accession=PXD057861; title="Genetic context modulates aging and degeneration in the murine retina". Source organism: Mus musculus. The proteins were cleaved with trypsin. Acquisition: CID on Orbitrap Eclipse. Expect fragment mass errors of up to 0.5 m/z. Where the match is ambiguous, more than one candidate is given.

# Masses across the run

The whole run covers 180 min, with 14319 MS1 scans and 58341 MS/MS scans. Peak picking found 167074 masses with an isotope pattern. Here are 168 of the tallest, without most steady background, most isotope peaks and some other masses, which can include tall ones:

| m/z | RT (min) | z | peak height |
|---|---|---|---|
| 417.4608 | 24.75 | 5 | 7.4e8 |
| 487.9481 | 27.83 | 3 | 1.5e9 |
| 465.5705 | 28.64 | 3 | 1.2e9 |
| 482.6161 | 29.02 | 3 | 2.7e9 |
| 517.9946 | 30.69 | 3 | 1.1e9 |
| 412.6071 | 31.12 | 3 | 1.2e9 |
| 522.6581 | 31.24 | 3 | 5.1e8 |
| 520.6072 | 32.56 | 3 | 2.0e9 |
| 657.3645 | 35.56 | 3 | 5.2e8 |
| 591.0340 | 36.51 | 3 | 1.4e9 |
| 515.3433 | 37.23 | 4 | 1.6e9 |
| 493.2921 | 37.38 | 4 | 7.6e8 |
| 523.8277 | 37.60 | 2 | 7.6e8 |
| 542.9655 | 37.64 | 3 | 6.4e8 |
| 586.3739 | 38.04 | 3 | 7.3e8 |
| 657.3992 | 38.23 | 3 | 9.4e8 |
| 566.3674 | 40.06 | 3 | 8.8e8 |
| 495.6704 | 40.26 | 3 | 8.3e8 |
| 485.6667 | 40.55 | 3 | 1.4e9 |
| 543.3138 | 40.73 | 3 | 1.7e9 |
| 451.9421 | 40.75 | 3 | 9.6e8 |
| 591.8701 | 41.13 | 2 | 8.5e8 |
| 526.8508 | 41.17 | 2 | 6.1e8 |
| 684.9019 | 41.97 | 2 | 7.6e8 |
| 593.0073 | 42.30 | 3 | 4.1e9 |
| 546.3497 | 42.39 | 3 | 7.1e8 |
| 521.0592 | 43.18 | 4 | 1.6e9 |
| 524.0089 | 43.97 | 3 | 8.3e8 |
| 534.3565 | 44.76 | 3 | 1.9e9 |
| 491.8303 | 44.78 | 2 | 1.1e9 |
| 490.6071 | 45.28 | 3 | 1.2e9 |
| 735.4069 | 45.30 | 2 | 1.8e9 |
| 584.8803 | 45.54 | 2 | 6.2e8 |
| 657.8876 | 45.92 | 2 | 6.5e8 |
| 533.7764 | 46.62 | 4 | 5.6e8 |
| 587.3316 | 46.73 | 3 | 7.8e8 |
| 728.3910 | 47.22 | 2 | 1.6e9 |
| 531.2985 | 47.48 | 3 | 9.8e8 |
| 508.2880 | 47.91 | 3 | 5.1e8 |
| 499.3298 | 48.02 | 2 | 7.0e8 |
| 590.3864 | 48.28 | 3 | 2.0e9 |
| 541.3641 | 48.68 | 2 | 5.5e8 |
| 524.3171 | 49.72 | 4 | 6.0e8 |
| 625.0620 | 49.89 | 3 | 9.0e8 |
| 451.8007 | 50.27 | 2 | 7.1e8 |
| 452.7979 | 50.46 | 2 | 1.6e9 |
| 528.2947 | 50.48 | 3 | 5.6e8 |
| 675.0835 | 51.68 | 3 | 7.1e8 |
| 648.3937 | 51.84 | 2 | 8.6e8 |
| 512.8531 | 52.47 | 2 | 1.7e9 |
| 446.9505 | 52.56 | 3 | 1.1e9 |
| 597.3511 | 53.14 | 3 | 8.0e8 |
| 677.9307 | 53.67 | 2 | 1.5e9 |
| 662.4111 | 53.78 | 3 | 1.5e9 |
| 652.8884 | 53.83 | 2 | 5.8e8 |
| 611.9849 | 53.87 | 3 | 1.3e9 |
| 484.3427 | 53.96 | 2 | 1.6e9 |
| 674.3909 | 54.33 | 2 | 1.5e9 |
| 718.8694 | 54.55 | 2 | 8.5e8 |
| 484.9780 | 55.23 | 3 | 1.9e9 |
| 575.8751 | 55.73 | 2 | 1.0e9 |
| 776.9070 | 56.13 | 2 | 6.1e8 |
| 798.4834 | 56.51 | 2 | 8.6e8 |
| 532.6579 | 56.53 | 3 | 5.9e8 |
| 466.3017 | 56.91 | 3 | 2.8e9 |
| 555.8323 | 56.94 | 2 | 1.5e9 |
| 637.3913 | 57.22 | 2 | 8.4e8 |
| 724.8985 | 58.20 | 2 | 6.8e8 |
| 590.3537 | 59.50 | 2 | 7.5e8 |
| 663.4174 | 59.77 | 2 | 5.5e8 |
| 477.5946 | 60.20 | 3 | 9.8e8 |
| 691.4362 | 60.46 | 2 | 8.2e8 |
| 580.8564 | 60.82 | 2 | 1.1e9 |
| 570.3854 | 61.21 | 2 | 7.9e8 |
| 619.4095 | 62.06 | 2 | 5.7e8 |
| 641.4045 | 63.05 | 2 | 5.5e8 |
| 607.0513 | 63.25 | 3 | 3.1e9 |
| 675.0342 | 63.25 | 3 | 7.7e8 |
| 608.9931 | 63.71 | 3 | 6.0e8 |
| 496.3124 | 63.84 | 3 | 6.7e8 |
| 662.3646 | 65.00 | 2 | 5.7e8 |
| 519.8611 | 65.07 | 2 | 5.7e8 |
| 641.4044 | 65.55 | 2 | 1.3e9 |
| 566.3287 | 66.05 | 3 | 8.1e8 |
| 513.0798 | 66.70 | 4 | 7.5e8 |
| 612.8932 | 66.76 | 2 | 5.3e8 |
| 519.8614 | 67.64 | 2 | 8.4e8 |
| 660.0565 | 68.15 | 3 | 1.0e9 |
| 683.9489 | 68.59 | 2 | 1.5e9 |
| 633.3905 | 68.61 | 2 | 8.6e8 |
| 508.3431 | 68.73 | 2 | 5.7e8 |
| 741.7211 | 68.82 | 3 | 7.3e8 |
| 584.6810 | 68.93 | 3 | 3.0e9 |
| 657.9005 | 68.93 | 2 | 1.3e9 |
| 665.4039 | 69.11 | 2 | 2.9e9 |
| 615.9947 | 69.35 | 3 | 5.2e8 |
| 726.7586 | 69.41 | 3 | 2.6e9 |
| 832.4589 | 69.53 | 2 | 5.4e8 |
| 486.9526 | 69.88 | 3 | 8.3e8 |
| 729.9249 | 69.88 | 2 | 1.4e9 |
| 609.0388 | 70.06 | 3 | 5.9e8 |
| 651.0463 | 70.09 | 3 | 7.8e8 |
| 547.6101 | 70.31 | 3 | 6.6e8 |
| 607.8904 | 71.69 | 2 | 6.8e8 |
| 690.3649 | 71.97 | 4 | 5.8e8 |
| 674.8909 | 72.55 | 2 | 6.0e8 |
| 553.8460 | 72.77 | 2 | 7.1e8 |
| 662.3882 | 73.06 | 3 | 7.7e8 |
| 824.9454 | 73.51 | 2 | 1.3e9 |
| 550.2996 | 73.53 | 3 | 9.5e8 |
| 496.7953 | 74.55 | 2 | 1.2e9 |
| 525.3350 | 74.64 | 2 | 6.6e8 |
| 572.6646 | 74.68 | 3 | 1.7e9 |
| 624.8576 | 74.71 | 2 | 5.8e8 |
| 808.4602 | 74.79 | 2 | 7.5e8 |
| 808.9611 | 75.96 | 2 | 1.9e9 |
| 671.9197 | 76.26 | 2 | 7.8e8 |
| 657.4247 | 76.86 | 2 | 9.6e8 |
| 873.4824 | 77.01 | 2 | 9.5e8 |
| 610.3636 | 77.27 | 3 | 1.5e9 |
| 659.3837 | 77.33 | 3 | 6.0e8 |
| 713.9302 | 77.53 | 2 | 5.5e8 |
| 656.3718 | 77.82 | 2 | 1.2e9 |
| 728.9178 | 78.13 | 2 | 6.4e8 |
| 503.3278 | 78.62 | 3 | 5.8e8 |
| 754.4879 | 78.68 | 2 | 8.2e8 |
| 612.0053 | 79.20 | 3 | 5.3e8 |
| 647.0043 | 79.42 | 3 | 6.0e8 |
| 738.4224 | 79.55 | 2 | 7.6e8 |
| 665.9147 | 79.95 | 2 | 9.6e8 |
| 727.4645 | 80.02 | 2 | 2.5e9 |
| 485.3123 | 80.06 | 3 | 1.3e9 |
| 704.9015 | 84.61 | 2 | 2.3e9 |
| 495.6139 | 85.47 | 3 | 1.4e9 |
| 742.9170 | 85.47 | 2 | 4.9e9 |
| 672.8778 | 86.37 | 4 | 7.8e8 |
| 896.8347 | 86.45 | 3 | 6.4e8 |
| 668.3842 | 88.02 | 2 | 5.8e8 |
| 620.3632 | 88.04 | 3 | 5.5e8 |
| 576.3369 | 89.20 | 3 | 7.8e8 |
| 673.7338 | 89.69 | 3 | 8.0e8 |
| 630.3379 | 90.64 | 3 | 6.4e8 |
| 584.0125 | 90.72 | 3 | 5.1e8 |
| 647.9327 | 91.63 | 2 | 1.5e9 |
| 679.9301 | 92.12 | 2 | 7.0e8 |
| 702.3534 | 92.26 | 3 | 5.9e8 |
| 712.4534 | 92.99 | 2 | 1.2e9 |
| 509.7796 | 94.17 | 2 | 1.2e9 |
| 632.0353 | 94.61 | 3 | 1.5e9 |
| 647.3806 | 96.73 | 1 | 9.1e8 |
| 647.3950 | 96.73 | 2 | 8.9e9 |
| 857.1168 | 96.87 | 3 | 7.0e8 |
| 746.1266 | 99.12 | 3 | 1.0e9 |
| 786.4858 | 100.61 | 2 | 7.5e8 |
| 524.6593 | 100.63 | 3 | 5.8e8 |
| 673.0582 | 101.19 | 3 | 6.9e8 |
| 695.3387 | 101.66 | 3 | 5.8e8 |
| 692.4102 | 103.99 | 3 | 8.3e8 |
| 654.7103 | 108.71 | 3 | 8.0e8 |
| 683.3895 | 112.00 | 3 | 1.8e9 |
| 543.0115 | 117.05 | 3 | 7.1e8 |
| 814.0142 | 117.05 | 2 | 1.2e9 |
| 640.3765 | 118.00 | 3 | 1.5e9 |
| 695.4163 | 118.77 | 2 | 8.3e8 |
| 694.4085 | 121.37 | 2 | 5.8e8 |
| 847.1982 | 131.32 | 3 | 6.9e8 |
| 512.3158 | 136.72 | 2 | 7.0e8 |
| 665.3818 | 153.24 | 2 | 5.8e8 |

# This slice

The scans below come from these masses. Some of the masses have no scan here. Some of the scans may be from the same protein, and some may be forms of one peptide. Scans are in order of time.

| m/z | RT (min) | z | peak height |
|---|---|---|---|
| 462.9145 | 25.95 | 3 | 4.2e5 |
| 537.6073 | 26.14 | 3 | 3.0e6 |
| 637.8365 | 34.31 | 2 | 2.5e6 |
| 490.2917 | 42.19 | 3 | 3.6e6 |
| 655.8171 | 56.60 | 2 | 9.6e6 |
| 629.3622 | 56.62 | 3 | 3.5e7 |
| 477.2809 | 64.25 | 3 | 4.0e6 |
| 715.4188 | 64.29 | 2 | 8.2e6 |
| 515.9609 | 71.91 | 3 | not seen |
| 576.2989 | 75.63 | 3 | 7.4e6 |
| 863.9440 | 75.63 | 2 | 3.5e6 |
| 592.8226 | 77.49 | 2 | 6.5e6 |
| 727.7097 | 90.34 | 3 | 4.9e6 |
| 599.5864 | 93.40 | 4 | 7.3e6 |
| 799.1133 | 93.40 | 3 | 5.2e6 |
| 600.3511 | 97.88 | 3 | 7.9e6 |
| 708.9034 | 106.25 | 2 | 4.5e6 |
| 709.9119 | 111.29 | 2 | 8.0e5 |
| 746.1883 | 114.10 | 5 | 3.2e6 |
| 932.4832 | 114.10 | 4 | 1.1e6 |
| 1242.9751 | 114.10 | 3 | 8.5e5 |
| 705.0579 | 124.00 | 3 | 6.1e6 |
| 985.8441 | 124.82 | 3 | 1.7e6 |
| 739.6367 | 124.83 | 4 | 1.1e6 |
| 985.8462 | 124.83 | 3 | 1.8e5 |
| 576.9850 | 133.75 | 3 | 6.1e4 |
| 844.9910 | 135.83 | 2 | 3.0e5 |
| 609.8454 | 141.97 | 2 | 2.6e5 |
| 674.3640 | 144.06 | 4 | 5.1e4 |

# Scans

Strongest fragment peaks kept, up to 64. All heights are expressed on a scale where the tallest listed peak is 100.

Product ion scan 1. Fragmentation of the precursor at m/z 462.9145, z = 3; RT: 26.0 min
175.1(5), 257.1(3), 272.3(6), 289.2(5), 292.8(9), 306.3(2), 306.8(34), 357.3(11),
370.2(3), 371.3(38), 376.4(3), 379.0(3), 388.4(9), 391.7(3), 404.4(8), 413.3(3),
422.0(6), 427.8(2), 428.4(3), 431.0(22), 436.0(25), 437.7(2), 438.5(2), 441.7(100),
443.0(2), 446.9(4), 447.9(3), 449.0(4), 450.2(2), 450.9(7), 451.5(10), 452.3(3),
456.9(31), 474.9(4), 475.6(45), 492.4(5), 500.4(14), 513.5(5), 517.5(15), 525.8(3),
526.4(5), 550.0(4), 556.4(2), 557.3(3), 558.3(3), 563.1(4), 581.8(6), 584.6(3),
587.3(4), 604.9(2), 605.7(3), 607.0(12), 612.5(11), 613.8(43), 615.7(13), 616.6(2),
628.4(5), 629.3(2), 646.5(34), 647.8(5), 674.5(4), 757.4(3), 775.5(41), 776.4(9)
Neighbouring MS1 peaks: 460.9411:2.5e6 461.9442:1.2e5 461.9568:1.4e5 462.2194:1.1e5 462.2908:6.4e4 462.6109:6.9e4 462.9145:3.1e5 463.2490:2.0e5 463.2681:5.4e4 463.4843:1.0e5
Top hit: [TMTpro]-VAHEEEVNR [99%]
Peak assignments: 289.2 (y2), 306.8 (b3^2+), 371.3 (b4^2+), 388.4 (y3), 404.4 (b1), 436.0 (b5^2+), 456.9 (y7^2+), 475.6 (b2), 500.4 (b6^2+ or y4-NH3), 517.5 (y4), 584.6 (a3), 607.0 (b8^2+), 612.5 (b3), 646.5 (y5), 775.5 (y6), 776.4 (y6 M+1)

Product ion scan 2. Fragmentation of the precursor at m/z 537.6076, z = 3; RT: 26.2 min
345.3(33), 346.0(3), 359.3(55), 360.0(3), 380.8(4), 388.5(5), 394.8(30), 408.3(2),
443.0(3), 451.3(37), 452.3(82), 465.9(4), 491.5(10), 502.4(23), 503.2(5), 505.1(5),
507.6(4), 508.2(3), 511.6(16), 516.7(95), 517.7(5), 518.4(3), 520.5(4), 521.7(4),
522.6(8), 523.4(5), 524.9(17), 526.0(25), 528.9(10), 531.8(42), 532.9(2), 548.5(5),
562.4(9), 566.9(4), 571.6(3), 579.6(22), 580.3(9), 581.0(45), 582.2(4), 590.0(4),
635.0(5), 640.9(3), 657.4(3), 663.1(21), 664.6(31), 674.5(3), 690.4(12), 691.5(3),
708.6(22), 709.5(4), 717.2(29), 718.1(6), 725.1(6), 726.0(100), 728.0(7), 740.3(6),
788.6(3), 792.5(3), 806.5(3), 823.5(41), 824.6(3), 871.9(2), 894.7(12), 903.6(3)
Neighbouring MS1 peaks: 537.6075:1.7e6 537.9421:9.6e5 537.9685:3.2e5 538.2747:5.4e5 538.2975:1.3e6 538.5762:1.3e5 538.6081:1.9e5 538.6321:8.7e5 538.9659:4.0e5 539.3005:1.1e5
Top hit: [TMTpro]-C[Carbamidomethyl]DHADEQK[TMTpro] [99%]
Peak assignments: 359.3 (b3^2+), 394.8 (b4^2+), 451.3 (y1), 452.3 (b5^2+), 516.7 (y6^2+ or b6^2+), 531.8 (parent-H2O^3+), 562.4 (b2-H2O or y2-NH3), 579.6 (y2), 580.3 (b2), 581.0 (b7^2+), 690.4 (y3-H2O), 708.6 (y3), 709.5 (y3 M+1), 717.2 (b3), 718.1 (b3 M+1), 823.5 (y4), 824.6 (y4 M+1), 894.7 (y5), 903.6 (b5)

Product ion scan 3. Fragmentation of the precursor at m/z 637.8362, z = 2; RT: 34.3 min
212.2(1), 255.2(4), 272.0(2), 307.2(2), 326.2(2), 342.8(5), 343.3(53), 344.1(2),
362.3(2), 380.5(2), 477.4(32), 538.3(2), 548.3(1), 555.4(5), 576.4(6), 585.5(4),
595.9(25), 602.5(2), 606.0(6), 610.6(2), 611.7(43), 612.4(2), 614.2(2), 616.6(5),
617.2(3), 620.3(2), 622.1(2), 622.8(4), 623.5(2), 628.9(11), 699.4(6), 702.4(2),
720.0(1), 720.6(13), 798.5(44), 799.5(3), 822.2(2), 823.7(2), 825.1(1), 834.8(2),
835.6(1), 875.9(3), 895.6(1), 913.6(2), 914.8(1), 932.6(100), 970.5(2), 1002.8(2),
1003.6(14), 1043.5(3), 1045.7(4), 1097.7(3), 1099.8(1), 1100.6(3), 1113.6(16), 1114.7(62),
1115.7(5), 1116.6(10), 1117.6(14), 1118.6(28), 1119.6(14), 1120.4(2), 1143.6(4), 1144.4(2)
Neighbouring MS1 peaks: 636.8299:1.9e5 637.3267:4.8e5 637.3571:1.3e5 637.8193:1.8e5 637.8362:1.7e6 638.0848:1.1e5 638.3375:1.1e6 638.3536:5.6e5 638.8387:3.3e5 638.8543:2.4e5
Top hit: [TMTpro]-GDVGSPDAPR [99%]
Peak assignments: 255.2 (y2-NH3), 326.2 (y3-NH3), 343.3 (y3), 477.4 (b2), 538.3 (y5-NH3), 555.4 (y5), 576.4 (b3), 628.9 (parent-H2O^2+), 699.4 (y7), 702.4 (b5-H2O), 720.6 (b5), 798.5 (y8), 932.6 (b7), 1003.6 (b8), 1100.6 (b9)

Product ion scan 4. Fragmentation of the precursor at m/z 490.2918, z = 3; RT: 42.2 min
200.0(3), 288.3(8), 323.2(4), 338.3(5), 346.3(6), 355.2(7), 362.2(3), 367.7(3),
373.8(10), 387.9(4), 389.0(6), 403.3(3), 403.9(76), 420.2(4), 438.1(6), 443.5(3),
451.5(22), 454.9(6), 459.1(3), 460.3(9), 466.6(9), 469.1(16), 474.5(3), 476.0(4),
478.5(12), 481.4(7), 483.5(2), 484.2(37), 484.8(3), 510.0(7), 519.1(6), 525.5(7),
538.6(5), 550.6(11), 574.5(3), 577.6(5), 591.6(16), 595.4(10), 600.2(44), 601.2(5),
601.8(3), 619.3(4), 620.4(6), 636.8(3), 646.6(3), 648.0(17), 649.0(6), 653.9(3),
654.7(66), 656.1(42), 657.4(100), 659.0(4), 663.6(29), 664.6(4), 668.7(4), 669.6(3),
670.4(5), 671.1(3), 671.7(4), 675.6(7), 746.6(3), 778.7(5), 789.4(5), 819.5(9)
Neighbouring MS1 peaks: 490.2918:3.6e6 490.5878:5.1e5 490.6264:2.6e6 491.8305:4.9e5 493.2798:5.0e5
Top hit: [TMTpro]-QIEAQGSK[TMTpro] [85%] or [TMTpro]-DRDDIVK[TMTpro] [5%]
Different peptides fit this precursor.
Peak assignments (first sequence): 373.8 (b4^2+), 451.5 (y1), 466.6 (b6^2+), 595.4 (y3), 657.4 (b3-H2O), 675.6 (b3), 746.6 (b4)

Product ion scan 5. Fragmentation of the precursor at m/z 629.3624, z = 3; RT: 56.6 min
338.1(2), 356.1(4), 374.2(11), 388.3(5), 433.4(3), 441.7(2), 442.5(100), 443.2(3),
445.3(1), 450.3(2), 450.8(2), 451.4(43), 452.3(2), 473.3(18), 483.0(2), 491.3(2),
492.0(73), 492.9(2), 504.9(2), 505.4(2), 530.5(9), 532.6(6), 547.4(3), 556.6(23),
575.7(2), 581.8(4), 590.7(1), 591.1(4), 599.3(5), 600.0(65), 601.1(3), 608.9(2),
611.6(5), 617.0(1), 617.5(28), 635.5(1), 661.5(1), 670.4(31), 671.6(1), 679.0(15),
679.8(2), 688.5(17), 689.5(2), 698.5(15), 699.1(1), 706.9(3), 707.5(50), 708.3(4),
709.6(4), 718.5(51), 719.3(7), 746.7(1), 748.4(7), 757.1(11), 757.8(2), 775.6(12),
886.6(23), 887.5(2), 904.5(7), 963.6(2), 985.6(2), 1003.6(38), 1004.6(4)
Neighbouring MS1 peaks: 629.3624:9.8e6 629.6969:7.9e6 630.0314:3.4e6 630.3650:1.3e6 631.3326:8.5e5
Top hit: [Acetyl]-TTEVGSASEVK[TMTpro]K[TMTpro] [99%]
Peak assignments: 374.2 (b3), 388.3 (b8^2+), 442.5 (y2^2+), 451.4 (y1), 452.3 (y1 M+1), 473.3 (b4), 492.0 (y3^2+), 530.5 (b5), 556.6 (y4^2+), 599.3 (b6-H2O), 600.0 (y5^2+), 617.5 (b6), 679.0 (y7^2+), 688.5 (b7), 689.5 (b7 M+1), 698.5 (y8-H2O^2+), 707.5 (y8^2+), 718.5 (b11^2+), 757.1 (y9^2+), 775.6 (b8), 886.6 (b9-H2O), 887.5 (b9-H2O M+1), 904.5 (b9), 1003.6 (b10), 1004.6 (b10 M+1)

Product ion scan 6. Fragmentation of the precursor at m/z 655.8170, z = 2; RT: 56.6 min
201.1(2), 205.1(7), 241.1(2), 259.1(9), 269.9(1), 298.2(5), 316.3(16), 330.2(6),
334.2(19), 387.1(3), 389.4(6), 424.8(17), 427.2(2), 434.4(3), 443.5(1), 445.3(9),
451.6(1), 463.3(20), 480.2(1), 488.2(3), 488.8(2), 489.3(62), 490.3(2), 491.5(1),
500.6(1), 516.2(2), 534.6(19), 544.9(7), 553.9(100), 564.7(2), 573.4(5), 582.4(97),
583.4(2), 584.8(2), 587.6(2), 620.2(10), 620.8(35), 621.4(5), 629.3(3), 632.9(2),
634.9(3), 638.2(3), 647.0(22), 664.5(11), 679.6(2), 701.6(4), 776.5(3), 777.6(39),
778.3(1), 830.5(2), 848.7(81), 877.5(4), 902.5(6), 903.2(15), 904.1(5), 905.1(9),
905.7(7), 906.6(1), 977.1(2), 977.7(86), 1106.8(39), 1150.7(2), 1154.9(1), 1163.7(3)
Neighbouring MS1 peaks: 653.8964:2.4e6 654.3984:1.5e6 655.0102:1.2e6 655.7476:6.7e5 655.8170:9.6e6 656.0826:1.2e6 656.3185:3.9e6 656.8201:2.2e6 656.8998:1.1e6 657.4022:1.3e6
Top hit: [TMTpro]-ETELAEEGE [99%]
Peak assignments: 205.1 (y2), 316.3 (y3-H2O), 334.2 (y3), 434.4 (b1), 445.3 (y4-H2O), 463.3 (y4), 647.0 (parent-H2O^2+), 664.5 (b3), 776.5 (y7), 777.6 (b4), 830.5 (b5-H2O), 848.7 (b5), 877.5 (y8), 977.7 (b6), 1106.8 (b7), 1163.7 (b8)

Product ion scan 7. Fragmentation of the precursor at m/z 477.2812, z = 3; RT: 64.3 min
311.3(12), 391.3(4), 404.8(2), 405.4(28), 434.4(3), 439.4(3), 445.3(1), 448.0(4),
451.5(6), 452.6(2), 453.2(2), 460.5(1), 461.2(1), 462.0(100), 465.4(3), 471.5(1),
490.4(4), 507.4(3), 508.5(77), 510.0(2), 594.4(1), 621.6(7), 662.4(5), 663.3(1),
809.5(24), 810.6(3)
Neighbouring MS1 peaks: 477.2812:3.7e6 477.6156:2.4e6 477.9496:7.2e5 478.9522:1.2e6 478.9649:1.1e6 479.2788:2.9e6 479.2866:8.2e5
Top hit: [TMTpro]-GGENFIGK[TMTpro] [98%]
Peak assignments: 311.3 (y3^2+), 391.3 (a2), 405.4 (b5^2+), 434.4 (y1-NH3), 451.5 (y1), 452.6 (y1 M+1), 462.0 (b6^2+), 508.5 (y2), 621.6 (y3), 662.4 (b4), 663.3 (b4 M+1), 809.5 (b5), 810.6 (b5 M+1)

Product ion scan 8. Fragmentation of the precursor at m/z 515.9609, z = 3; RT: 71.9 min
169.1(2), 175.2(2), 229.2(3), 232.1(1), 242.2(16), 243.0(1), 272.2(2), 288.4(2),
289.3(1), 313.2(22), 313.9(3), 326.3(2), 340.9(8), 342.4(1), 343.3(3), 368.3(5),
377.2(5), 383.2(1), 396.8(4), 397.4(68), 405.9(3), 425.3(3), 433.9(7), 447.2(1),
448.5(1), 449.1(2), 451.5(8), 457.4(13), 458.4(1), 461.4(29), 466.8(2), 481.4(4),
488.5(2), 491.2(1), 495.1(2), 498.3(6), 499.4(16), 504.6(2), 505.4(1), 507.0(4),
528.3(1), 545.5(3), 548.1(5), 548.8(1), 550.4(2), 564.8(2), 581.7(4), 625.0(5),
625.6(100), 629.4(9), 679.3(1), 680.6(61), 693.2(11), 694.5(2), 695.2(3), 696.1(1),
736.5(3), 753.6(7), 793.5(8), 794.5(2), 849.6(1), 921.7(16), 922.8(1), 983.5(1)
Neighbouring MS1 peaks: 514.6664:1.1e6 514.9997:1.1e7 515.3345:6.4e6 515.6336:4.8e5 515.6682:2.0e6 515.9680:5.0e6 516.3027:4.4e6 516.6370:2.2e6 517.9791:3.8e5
Top hit: [TMTpro]-EFVLQPAPQGR [99%]
Peak assignments: 313.2 (y6^2+), 343.3 (y3-NH3), 377.2 (y7^2+), 397.4 (b4^2+), 433.9 (y8^2+), 457.4 (y4), 458.4 (y4 M+1), 461.4 (b5^2+), 545.5 (b7^2+), 581.7 (b2), 625.6 (y6), 680.6 (b3), 736.5 (y7-NH3), 753.6 (y7), 793.5 (b4), 794.5 (b4 M+1), 921.7 (b5), 922.8 (b5 M+1)

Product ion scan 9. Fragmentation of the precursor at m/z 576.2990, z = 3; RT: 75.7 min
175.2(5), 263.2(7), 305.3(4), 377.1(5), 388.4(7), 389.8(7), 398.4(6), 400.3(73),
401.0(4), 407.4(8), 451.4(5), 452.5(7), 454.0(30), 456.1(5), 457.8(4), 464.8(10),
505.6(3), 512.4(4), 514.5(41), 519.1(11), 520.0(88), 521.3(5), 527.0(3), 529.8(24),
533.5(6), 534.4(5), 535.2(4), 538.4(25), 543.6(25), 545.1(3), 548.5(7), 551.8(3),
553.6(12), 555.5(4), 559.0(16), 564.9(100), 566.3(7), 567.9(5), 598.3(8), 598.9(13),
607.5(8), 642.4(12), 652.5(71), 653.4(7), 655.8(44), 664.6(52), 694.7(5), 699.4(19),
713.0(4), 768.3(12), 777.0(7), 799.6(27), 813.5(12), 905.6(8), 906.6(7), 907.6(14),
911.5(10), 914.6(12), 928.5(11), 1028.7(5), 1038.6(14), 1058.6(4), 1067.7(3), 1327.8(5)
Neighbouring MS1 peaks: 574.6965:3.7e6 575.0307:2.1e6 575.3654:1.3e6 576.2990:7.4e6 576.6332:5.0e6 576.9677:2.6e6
Top hit: [TMTpro]-FTVFDNGQNPQR [99%]
Peak assignments: 175.2 (y1), 400.3 (y3), 407.4 (y7^2+), 452.5 (b1), 464.8 (y8^2+), 514.5 (y4), 538.4 (y9^2+), 543.6 (b7^2+), 553.6 (b2), 607.5 (b8^2+), 642.4 (y5), 652.5 (b3), 653.4 (b3 M+1), 655.8 (b9-H2O^2+), 664.6 (b9^2+), 699.4 (y6), 713.0 (b10^2+), 777.0 (b11^2+), 799.6 (b4), 813.5 (y7), 911.5 (y8-NH3), 914.6 (b5), 928.5 (y8), 1028.7 (b6), 1058.6 (y9-NH3), 1067.7 (b7-H2O), 1327.8 (b9)

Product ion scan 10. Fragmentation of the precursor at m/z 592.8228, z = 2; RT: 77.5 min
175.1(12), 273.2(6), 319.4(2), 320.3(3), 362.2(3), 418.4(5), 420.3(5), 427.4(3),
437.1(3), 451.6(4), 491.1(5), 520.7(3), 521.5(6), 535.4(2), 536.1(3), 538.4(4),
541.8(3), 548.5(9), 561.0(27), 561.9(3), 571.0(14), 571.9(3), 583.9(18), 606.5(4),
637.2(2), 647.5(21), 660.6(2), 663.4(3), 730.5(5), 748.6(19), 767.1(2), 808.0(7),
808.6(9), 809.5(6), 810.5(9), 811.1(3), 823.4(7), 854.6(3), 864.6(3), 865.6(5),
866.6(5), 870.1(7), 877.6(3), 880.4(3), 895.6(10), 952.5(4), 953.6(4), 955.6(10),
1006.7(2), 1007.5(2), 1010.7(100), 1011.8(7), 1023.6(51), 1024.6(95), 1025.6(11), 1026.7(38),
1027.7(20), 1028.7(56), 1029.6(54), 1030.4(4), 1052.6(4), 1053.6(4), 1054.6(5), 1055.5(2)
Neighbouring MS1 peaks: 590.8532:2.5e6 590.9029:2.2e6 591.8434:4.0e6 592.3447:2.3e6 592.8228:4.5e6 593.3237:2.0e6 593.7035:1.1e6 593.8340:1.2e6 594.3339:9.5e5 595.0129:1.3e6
Top hit: [TMTpro]-GWVTFDR [99%]
Peak assignments: 175.1 (y1), 273.2 (y2-NH3), 362.2 (b1), 420.3 (y3-NH3), 538.4 (y4), 548.5 (b2), 583.9 (parent-H2O^2+), 647.5 (b3), 730.5 (b4-H2O), 748.6 (b4), 823.4 (y6), 877.6 (b5-H2O), 895.6 (b5), 1010.7 (b6), 1011.8 (b6 M+1)

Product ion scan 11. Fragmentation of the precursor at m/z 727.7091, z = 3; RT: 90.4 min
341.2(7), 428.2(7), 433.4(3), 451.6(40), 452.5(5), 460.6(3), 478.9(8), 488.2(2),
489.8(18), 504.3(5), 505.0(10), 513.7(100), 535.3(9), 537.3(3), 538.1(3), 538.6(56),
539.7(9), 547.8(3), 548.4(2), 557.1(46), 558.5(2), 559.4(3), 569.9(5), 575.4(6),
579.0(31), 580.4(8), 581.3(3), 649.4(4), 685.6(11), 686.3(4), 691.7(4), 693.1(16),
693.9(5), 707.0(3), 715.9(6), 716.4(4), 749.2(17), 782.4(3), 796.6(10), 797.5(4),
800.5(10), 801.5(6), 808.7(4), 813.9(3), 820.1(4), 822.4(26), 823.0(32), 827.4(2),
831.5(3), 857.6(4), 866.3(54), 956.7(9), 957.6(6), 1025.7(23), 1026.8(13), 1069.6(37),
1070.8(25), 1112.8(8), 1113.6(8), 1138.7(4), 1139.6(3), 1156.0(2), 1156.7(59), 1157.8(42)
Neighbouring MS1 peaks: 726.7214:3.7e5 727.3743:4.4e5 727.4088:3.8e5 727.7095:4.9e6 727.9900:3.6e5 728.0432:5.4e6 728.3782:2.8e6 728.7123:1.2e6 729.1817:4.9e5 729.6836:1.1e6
Top hit: [TMTpro]-FGASEC[Carbamidomethyl]ISPQDFSK[TMTpro] [99%]
Peak assignments: 451.6 (y1), 513.7 (y6^2+), 535.3 (b7^2+), 538.6 (y2), 539.7 (y2 M+1), 557.1 (y7^2+), 569.9 (b8-H2O^2+), 579.0 (b8^2+), 580.4 (b3), 581.3 (b3 M+1), 685.6 (y3), 749.2 (b11^2+ or y10-H2O^2+), 796.6 (b5), 797.5 (b5 M+1), 800.5 (y4), 822.4 (b12^2+), 866.3 (b13^2+), 956.7 (b6), 957.6 (b6 M+1), 1025.7 (y6), 1026.8 (y6 M+1), 1069.6 (b7), 1070.8 (b7 M+1), 1112.8 (y7), 1138.7 (b8-H2O), 1139.6 (b8-H2O M+1), 1156.7 (b8), 1157.8 (b8 M+1)

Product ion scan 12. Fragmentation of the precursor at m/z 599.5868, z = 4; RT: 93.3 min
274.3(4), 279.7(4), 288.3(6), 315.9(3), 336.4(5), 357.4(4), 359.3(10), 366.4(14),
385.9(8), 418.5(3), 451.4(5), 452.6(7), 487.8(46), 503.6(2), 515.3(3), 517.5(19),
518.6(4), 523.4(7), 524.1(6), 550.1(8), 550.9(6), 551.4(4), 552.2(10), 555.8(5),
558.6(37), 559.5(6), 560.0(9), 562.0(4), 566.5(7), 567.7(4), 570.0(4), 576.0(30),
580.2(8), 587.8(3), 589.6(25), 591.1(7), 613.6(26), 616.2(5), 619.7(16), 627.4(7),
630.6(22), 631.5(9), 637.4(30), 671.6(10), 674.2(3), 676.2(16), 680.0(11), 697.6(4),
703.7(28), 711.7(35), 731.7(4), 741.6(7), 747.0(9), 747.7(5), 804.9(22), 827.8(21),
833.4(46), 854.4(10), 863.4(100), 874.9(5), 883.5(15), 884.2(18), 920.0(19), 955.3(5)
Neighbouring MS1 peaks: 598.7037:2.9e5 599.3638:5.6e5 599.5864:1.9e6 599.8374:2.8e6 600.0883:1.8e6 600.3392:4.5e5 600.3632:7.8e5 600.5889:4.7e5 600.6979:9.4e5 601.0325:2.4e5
Top hit: [TMTpro]-IVITGDAALDHDQALAQAIR [99%]
Peak assignments: 288.3 (y2), 336.4 (y6^2+), 359.3 (y3), 366.4 (b4^2+), 418.5 (b1), 517.5 (b2), 518.6 (b2 M+1), 558.6 (y5), 559.5 (y5 M+1), 562.0 (y10^2+), 589.6 (y17^3+), 619.7 (y11^2+), 630.6 (b3), 631.5 (b3 M+1), 637.4 (b10^2+), 671.6 (y6), 676.2 (y12^2+), 703.7 (a4), 711.7 (y13^2+), 731.7 (b4), 747.0 (y14^2+), 804.9 (y15^2+), 827.8 (b13^2+), 833.4 (y16^2+), 863.4 (b14^2+), 883.5 (y17^2+), 920.0 (b15^2+), 955.3 (b16^2+)

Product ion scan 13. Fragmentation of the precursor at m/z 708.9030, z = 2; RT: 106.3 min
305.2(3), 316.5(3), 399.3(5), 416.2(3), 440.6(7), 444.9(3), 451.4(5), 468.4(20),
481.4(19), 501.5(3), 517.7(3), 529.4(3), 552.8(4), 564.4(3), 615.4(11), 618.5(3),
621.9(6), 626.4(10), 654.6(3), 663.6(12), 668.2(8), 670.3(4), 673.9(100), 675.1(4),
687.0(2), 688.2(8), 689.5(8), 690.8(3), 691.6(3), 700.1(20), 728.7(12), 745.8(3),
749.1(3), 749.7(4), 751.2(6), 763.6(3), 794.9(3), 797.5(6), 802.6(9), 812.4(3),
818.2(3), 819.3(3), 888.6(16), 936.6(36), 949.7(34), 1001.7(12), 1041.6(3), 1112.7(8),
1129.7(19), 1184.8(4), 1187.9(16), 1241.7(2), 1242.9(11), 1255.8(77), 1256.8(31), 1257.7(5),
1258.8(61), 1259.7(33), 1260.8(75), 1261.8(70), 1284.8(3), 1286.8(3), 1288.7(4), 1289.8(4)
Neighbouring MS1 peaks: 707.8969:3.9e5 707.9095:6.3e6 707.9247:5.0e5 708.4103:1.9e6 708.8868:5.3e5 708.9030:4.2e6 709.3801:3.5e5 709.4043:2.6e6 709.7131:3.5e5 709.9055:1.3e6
Top hit: [TMTpro]-YFLC[Carbamidomethyl]LQLR [99%]
Peak assignments: 399.3 (y3-NH3), 468.4 (b1), 529.4 (y4), 615.4 (b2), 689.5 (y5), 700.1 (parent-H2O^2+), 728.7 (b3), 802.6 (y6), 888.6 (b4), 949.7 (y7), 1001.7 (b5), 1112.7 (b6-NH3), 1129.7 (b6), 1242.9 (b7)

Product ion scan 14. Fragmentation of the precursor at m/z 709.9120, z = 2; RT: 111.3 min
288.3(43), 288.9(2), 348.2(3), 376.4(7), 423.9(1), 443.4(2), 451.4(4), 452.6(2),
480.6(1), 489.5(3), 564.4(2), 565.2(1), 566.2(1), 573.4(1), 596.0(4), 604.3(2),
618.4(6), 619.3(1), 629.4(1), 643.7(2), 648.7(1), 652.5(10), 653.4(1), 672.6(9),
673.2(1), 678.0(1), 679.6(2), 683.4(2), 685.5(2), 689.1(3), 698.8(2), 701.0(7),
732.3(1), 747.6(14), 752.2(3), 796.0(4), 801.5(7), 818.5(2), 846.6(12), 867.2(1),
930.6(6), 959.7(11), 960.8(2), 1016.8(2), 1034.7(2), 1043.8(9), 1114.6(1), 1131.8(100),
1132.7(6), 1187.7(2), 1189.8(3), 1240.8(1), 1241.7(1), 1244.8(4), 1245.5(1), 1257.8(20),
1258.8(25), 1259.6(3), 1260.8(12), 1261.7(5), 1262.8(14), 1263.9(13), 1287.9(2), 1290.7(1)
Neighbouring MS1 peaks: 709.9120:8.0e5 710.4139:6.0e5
Top hit: [TMTpro]-ALEEVLGDLR [99%]
Peak assignments: 288.3 (y2), 348.2 (a1), 376.4 (b1), 489.5 (b2), 618.4 (b3), 619.3 (b3 M+1), 672.6 (y6), 701.0 (parent-H2O^2+), 747.6 (b4), 801.5 (y7), 818.5 (a5), 846.6 (b5), 930.6 (y8), 959.7 (b6), 960.8 (b6 M+1), 1016.8 (b7), 1043.8 (y9), 1131.8 (b8), 1132.7 (b8 M+1), 1244.8 (b9)

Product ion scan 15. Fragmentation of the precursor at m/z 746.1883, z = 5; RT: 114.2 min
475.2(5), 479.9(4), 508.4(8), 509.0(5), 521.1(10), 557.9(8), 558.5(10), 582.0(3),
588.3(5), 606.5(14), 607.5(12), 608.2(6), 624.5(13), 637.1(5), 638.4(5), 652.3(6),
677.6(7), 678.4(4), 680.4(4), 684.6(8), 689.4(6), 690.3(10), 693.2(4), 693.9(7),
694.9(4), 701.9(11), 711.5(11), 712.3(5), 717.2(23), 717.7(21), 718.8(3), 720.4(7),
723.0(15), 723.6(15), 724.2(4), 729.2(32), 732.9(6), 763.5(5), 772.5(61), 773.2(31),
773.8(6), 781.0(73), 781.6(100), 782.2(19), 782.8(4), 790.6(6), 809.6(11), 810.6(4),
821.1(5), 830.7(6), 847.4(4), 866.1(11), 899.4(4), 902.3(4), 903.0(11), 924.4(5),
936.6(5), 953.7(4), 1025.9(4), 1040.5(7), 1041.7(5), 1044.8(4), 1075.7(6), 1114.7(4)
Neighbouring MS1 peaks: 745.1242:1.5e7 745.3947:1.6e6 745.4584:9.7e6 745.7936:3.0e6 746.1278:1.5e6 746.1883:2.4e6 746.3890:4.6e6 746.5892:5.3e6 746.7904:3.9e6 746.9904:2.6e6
Top hit: [TMTpro]-SLDGAPIGVVDQSPPGEGSVPGPGVISYTTIQDGR [90%]
Peak assignments: 475.2 (y4), 508.4 (b8^2+), 557.9 (b9^2+), 588.3 (y5), 689.4 (y6), 729.2 (b12^2+), 772.5 (b13^2+ or y7-H2O), 781.0 (y15^2+), 903.0 (y18^2+), 1040.5 (y9), 1114.7 (b9)

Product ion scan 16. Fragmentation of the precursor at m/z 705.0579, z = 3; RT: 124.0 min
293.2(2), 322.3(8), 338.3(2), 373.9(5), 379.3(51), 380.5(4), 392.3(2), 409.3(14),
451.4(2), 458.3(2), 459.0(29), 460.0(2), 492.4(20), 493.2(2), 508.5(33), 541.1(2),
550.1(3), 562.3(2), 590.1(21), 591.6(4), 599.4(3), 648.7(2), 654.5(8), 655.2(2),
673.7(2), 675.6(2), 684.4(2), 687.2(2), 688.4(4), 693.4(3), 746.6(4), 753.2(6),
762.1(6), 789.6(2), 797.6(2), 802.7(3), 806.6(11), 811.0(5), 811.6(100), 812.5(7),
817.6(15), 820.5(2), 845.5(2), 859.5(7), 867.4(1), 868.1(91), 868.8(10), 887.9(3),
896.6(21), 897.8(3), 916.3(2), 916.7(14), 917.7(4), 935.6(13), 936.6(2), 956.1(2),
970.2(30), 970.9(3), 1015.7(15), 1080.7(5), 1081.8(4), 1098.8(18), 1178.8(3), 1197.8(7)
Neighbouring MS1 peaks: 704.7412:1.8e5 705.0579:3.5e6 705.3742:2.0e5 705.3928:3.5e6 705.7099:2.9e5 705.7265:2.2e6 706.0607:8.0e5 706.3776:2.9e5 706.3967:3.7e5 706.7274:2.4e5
Top hit: [TMTpro]-QELAAVVYETNVLGFR [99%]
Peak assignments: 322.3 (y2), 379.3 (y3), 380.5 (y3 M+1), 409.3 (b5^2+), 459.0 (b6^2+), 492.4 (y4), 508.5 (b7^2+), 550.1 (y9^2+), 590.1 (b8^2+), 591.6 (y5), 599.4 (y10^2+), 654.5 (b9^2+), 684.4 (y12^2+), 688.4 (y6-NH3), 746.6 (b4), 753.2 (b11-H2O^2+), 762.1 (b11^2+), 802.7 (b12-H2O^2+), 806.6 (y7), 811.6 (b12^2+), 817.6 (b5), 868.1 (b13^2+), 896.6 (b14^2+), 916.7 (b6), 917.7 (b6 M+1), 935.6 (y8), 936.6 (y8 M+1), 970.2 (b15^2+), 1015.7 (b7), 1080.7 (y9-H2O), 1098.8 (y9), 1178.8 (b8), 1197.8 (y10)

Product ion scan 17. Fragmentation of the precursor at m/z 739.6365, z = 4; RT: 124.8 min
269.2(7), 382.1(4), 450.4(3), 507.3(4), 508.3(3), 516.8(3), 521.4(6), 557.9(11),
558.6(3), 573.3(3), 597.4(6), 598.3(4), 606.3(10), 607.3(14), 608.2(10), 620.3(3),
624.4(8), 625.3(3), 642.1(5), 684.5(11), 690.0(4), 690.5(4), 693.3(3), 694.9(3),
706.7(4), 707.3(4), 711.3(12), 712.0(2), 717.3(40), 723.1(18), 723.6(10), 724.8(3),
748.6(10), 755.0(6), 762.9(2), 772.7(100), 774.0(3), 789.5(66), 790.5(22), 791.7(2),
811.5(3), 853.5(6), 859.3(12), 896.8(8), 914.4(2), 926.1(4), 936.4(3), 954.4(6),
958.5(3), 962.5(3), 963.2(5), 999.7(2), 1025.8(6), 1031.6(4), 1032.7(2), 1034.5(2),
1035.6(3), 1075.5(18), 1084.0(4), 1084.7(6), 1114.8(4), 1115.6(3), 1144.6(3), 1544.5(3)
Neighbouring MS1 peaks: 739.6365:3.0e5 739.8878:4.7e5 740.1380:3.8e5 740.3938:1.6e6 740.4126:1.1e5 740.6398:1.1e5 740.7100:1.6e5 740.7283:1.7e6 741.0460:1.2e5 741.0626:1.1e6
Relative to scan 15, this peptide measures about 771.39 Da lighter. The peaks in common include that scan's b9 and b9^2+. Shifted by that mass: that scan's y9 to 269.2 (y2 here).
Top hit: [TMTpro]-SLDGAPIGVVDQSPPGEGSVPGPGVISY [90%]
Peak assignments: 269.2 (y2), 557.9 (b9^2+), 607.3 (b10^2+), 620.3 (b3), 748.6 (b5), 772.7 (b13^2+), 789.5 (y8), 790.5 (y8 M+1), 958.5 (b7), 1114.8 (b9)

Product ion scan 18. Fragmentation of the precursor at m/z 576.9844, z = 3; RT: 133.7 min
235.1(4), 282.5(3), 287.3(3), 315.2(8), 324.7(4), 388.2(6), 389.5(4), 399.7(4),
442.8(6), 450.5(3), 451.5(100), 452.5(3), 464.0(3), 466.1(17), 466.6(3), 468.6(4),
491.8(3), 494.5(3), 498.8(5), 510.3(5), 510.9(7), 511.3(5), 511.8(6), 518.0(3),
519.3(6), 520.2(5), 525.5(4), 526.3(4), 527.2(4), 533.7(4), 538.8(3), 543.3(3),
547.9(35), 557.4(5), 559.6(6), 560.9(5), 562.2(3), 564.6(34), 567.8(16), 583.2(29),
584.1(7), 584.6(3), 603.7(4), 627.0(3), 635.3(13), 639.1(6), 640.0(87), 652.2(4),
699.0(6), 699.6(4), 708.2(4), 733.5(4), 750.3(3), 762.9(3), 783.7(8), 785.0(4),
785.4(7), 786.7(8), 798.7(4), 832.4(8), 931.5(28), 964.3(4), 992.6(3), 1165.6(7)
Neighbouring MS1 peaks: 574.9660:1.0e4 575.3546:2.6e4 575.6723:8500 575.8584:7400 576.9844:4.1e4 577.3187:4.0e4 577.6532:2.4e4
Top hit: no reliable match

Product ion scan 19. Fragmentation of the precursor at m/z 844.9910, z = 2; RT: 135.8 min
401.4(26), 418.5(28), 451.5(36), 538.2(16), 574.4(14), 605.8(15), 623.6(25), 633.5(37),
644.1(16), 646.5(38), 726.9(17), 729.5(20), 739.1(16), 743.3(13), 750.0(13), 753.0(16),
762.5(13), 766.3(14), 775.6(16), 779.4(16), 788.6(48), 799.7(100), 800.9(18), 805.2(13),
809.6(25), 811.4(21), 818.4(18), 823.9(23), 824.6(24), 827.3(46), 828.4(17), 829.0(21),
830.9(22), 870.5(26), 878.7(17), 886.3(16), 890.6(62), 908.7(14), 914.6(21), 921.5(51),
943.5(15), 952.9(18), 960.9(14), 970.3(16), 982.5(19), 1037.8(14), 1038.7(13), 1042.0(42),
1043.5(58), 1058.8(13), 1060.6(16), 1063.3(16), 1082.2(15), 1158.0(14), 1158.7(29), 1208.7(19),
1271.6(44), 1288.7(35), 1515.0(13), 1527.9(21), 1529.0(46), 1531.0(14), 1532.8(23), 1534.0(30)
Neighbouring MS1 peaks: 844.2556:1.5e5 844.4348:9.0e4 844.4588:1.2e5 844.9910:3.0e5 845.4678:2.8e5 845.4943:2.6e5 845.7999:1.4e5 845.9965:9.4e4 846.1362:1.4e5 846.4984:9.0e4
Top hit: [TMTpro]-ILDEDGLLDLIR [99%]
Peak assignments: 401.4 (y3), 418.5 (b1), 646.5 (b3), 775.6 (b4), 799.7 (y7), 800.9 (y7 M+1), 890.6 (b5), 914.6 (y8), 1043.5 (y9), 1060.6 (b7), 1158.7 (y10), 1271.6 (y11), 1288.7 (b9), 1515.0 (b11)

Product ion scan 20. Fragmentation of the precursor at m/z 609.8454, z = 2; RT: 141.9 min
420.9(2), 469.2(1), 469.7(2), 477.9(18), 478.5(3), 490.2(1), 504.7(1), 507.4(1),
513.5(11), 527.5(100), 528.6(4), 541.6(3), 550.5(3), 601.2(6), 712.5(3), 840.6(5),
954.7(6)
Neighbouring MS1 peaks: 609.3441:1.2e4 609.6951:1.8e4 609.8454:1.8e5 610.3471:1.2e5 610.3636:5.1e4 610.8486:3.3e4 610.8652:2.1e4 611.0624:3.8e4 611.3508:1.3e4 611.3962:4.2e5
Top hit: [TMTpro]-FFIQNVF [80%]
Peak assignments: 601.2 (parent-H2O^2+), 712.5 (b3), 840.6 (b4), 954.7 (b5)

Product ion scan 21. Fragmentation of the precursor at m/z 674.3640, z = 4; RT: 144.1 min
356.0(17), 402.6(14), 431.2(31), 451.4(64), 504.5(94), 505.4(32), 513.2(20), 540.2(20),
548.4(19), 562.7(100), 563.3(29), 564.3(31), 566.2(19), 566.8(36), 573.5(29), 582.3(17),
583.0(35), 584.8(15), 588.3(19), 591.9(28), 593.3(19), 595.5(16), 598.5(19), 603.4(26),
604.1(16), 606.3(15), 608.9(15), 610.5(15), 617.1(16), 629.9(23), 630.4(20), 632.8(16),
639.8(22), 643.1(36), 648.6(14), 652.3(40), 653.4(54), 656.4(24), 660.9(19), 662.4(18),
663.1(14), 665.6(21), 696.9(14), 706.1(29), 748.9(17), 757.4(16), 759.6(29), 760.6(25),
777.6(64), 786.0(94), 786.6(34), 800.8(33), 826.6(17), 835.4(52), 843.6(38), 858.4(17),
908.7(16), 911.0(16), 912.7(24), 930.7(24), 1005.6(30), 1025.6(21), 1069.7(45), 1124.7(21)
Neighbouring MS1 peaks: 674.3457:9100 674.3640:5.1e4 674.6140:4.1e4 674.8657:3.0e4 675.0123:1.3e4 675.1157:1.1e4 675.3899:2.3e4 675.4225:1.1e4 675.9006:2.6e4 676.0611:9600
Top hit: [TMTpro]-PLDFTFVC[Carbamidomethyl]PTEIVAFSDK[TMTpro] [99%]
Peak assignments: 451.4 (y1), 630.4 (b3), 653.4 (y3), 706.1 (y10^2+), 759.6 (b4-H2O), 777.6 (b4), 786.0 (y11^2+), 835.4 (y12^2+), 912.7 (b13^2+), 1124.7 (b7)

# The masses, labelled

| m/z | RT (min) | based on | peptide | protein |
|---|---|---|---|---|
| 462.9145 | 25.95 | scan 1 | [TMTpro]-VAHEEEVNR | Cep250 |
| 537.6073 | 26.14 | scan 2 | [TMTpro]-C[Carbamidomethyl]DHADEQK[TMTpro] | Cnbp |
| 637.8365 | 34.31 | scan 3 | [TMTpro]-GDVGSPDAPR | Tulp1 |
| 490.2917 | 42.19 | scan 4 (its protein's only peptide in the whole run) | [TMTpro]-QIEAQGSK[TMTpro] | Ppie (rests on one peptide) |
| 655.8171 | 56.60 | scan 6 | [TMTpro]-ETELAEEGE | Epb41l2 |
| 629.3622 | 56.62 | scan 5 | [Acetyl]-TTEVGSASEVK[TMTpro]K[TMTpro] | Epb41l2 |
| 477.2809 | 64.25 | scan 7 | [TMTpro]-GGENFIGK[TMTpro] | Tulp1 |
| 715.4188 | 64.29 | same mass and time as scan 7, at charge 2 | [TMTpro]-GGENFIGK[TMTpro] | Tulp1 |
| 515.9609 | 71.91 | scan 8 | [TMTpro]-EFVLQPAPQGR | Tulp1 |
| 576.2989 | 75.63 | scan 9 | [TMTpro]-FTVFDNGQNPQR | Tulp1 |
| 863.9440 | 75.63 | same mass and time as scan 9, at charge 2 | [TMTpro]-FTVFDNGQNPQR | Tulp1 |
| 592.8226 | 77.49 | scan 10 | [TMTpro]-GWVTFDR | Srrt |
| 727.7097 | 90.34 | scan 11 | [TMTpro]-FGASEC[Carbamidomethyl]ISPQDFSK[TMTpro] | Adh5 |
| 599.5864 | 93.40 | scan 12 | [TMTpro]-IVITGDAALDHDQALAQAIR | Epb41l2 |
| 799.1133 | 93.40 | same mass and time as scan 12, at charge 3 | [TMTpro]-IVITGDAALDHDQALAQAIR | Epb41l2 |
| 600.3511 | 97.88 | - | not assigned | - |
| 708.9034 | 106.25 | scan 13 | [TMTpro]-YFLC[Carbamidomethyl]LQLR | Epb41l2 |
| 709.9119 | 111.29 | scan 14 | [TMTpro]-ALEEVLGDLR | Cep250 |
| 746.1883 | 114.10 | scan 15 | [TMTpro]-SLDGAPIGVVDQSPPGEGSVPGPGVISYTTIQDGR | Epb41l2 |
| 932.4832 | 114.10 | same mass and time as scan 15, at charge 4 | [TMTpro]-SLDGAPIGVVDQSPPGEGSVPGPGVISYTTIQDGR | Epb41l2 |
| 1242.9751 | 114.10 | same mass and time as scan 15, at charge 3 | [TMTpro]-SLDGAPIGVVDQSPPGEGSVPGPGVISYTTIQDGR | Epb41l2 |
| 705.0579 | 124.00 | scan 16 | [TMTpro]-QELAAVVYETNVLGFR | Tulp1 |
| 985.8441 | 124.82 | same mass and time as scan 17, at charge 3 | [TMTpro]-SLDGAPIGVVDQSPPGEGSVPGPGVISY | Epb41l2 |
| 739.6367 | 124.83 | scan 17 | [TMTpro]-SLDGAPIGVVDQSPPGEGSVPGPGVISY | Epb41l2 |
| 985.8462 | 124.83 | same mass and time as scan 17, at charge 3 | [TMTpro]-SLDGAPIGVVDQSPPGEGSVPGPGVISY | Epb41l2 |
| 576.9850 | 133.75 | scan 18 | not assigned | - |
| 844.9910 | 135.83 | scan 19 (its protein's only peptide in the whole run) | [TMTpro]-ILDEDGLLDLIR | Rfc1 (rests on one peptide) |
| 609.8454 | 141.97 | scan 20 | [TMTpro]-FFIQNVF (uncertain) | Iars1, if the peptide is right |
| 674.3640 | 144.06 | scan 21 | [TMTpro]-PLDFTFVC[Carbamidomethyl]PTEIVAFSDK[TMTpro] | Prdx3 |

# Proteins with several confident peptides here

- Scans 1 and 14: 2 peptides of Centrosome-associated protein CEP250 (Cep250, Q60952). These scans cover residues 850-858 and 1876-1885 of its 2414 residues.
- Scans 3, 7, 8, 9 and 16: 5 peptides of Tubby-related protein 1 (Tulp1, Q9Z273). These scans cover residues 163-172, 294-304, 363-370, 380-391 and 402-417 of its 543 residues.
- Scans 5, 6, 12, 13, 15 and 17: 6 peptides of Band 4.1-like protein 2 (Epb41l2, O70318). These scans cover residues 2-13, 304-311, 543-577, 941-960 and 979-987 of its 988 residues.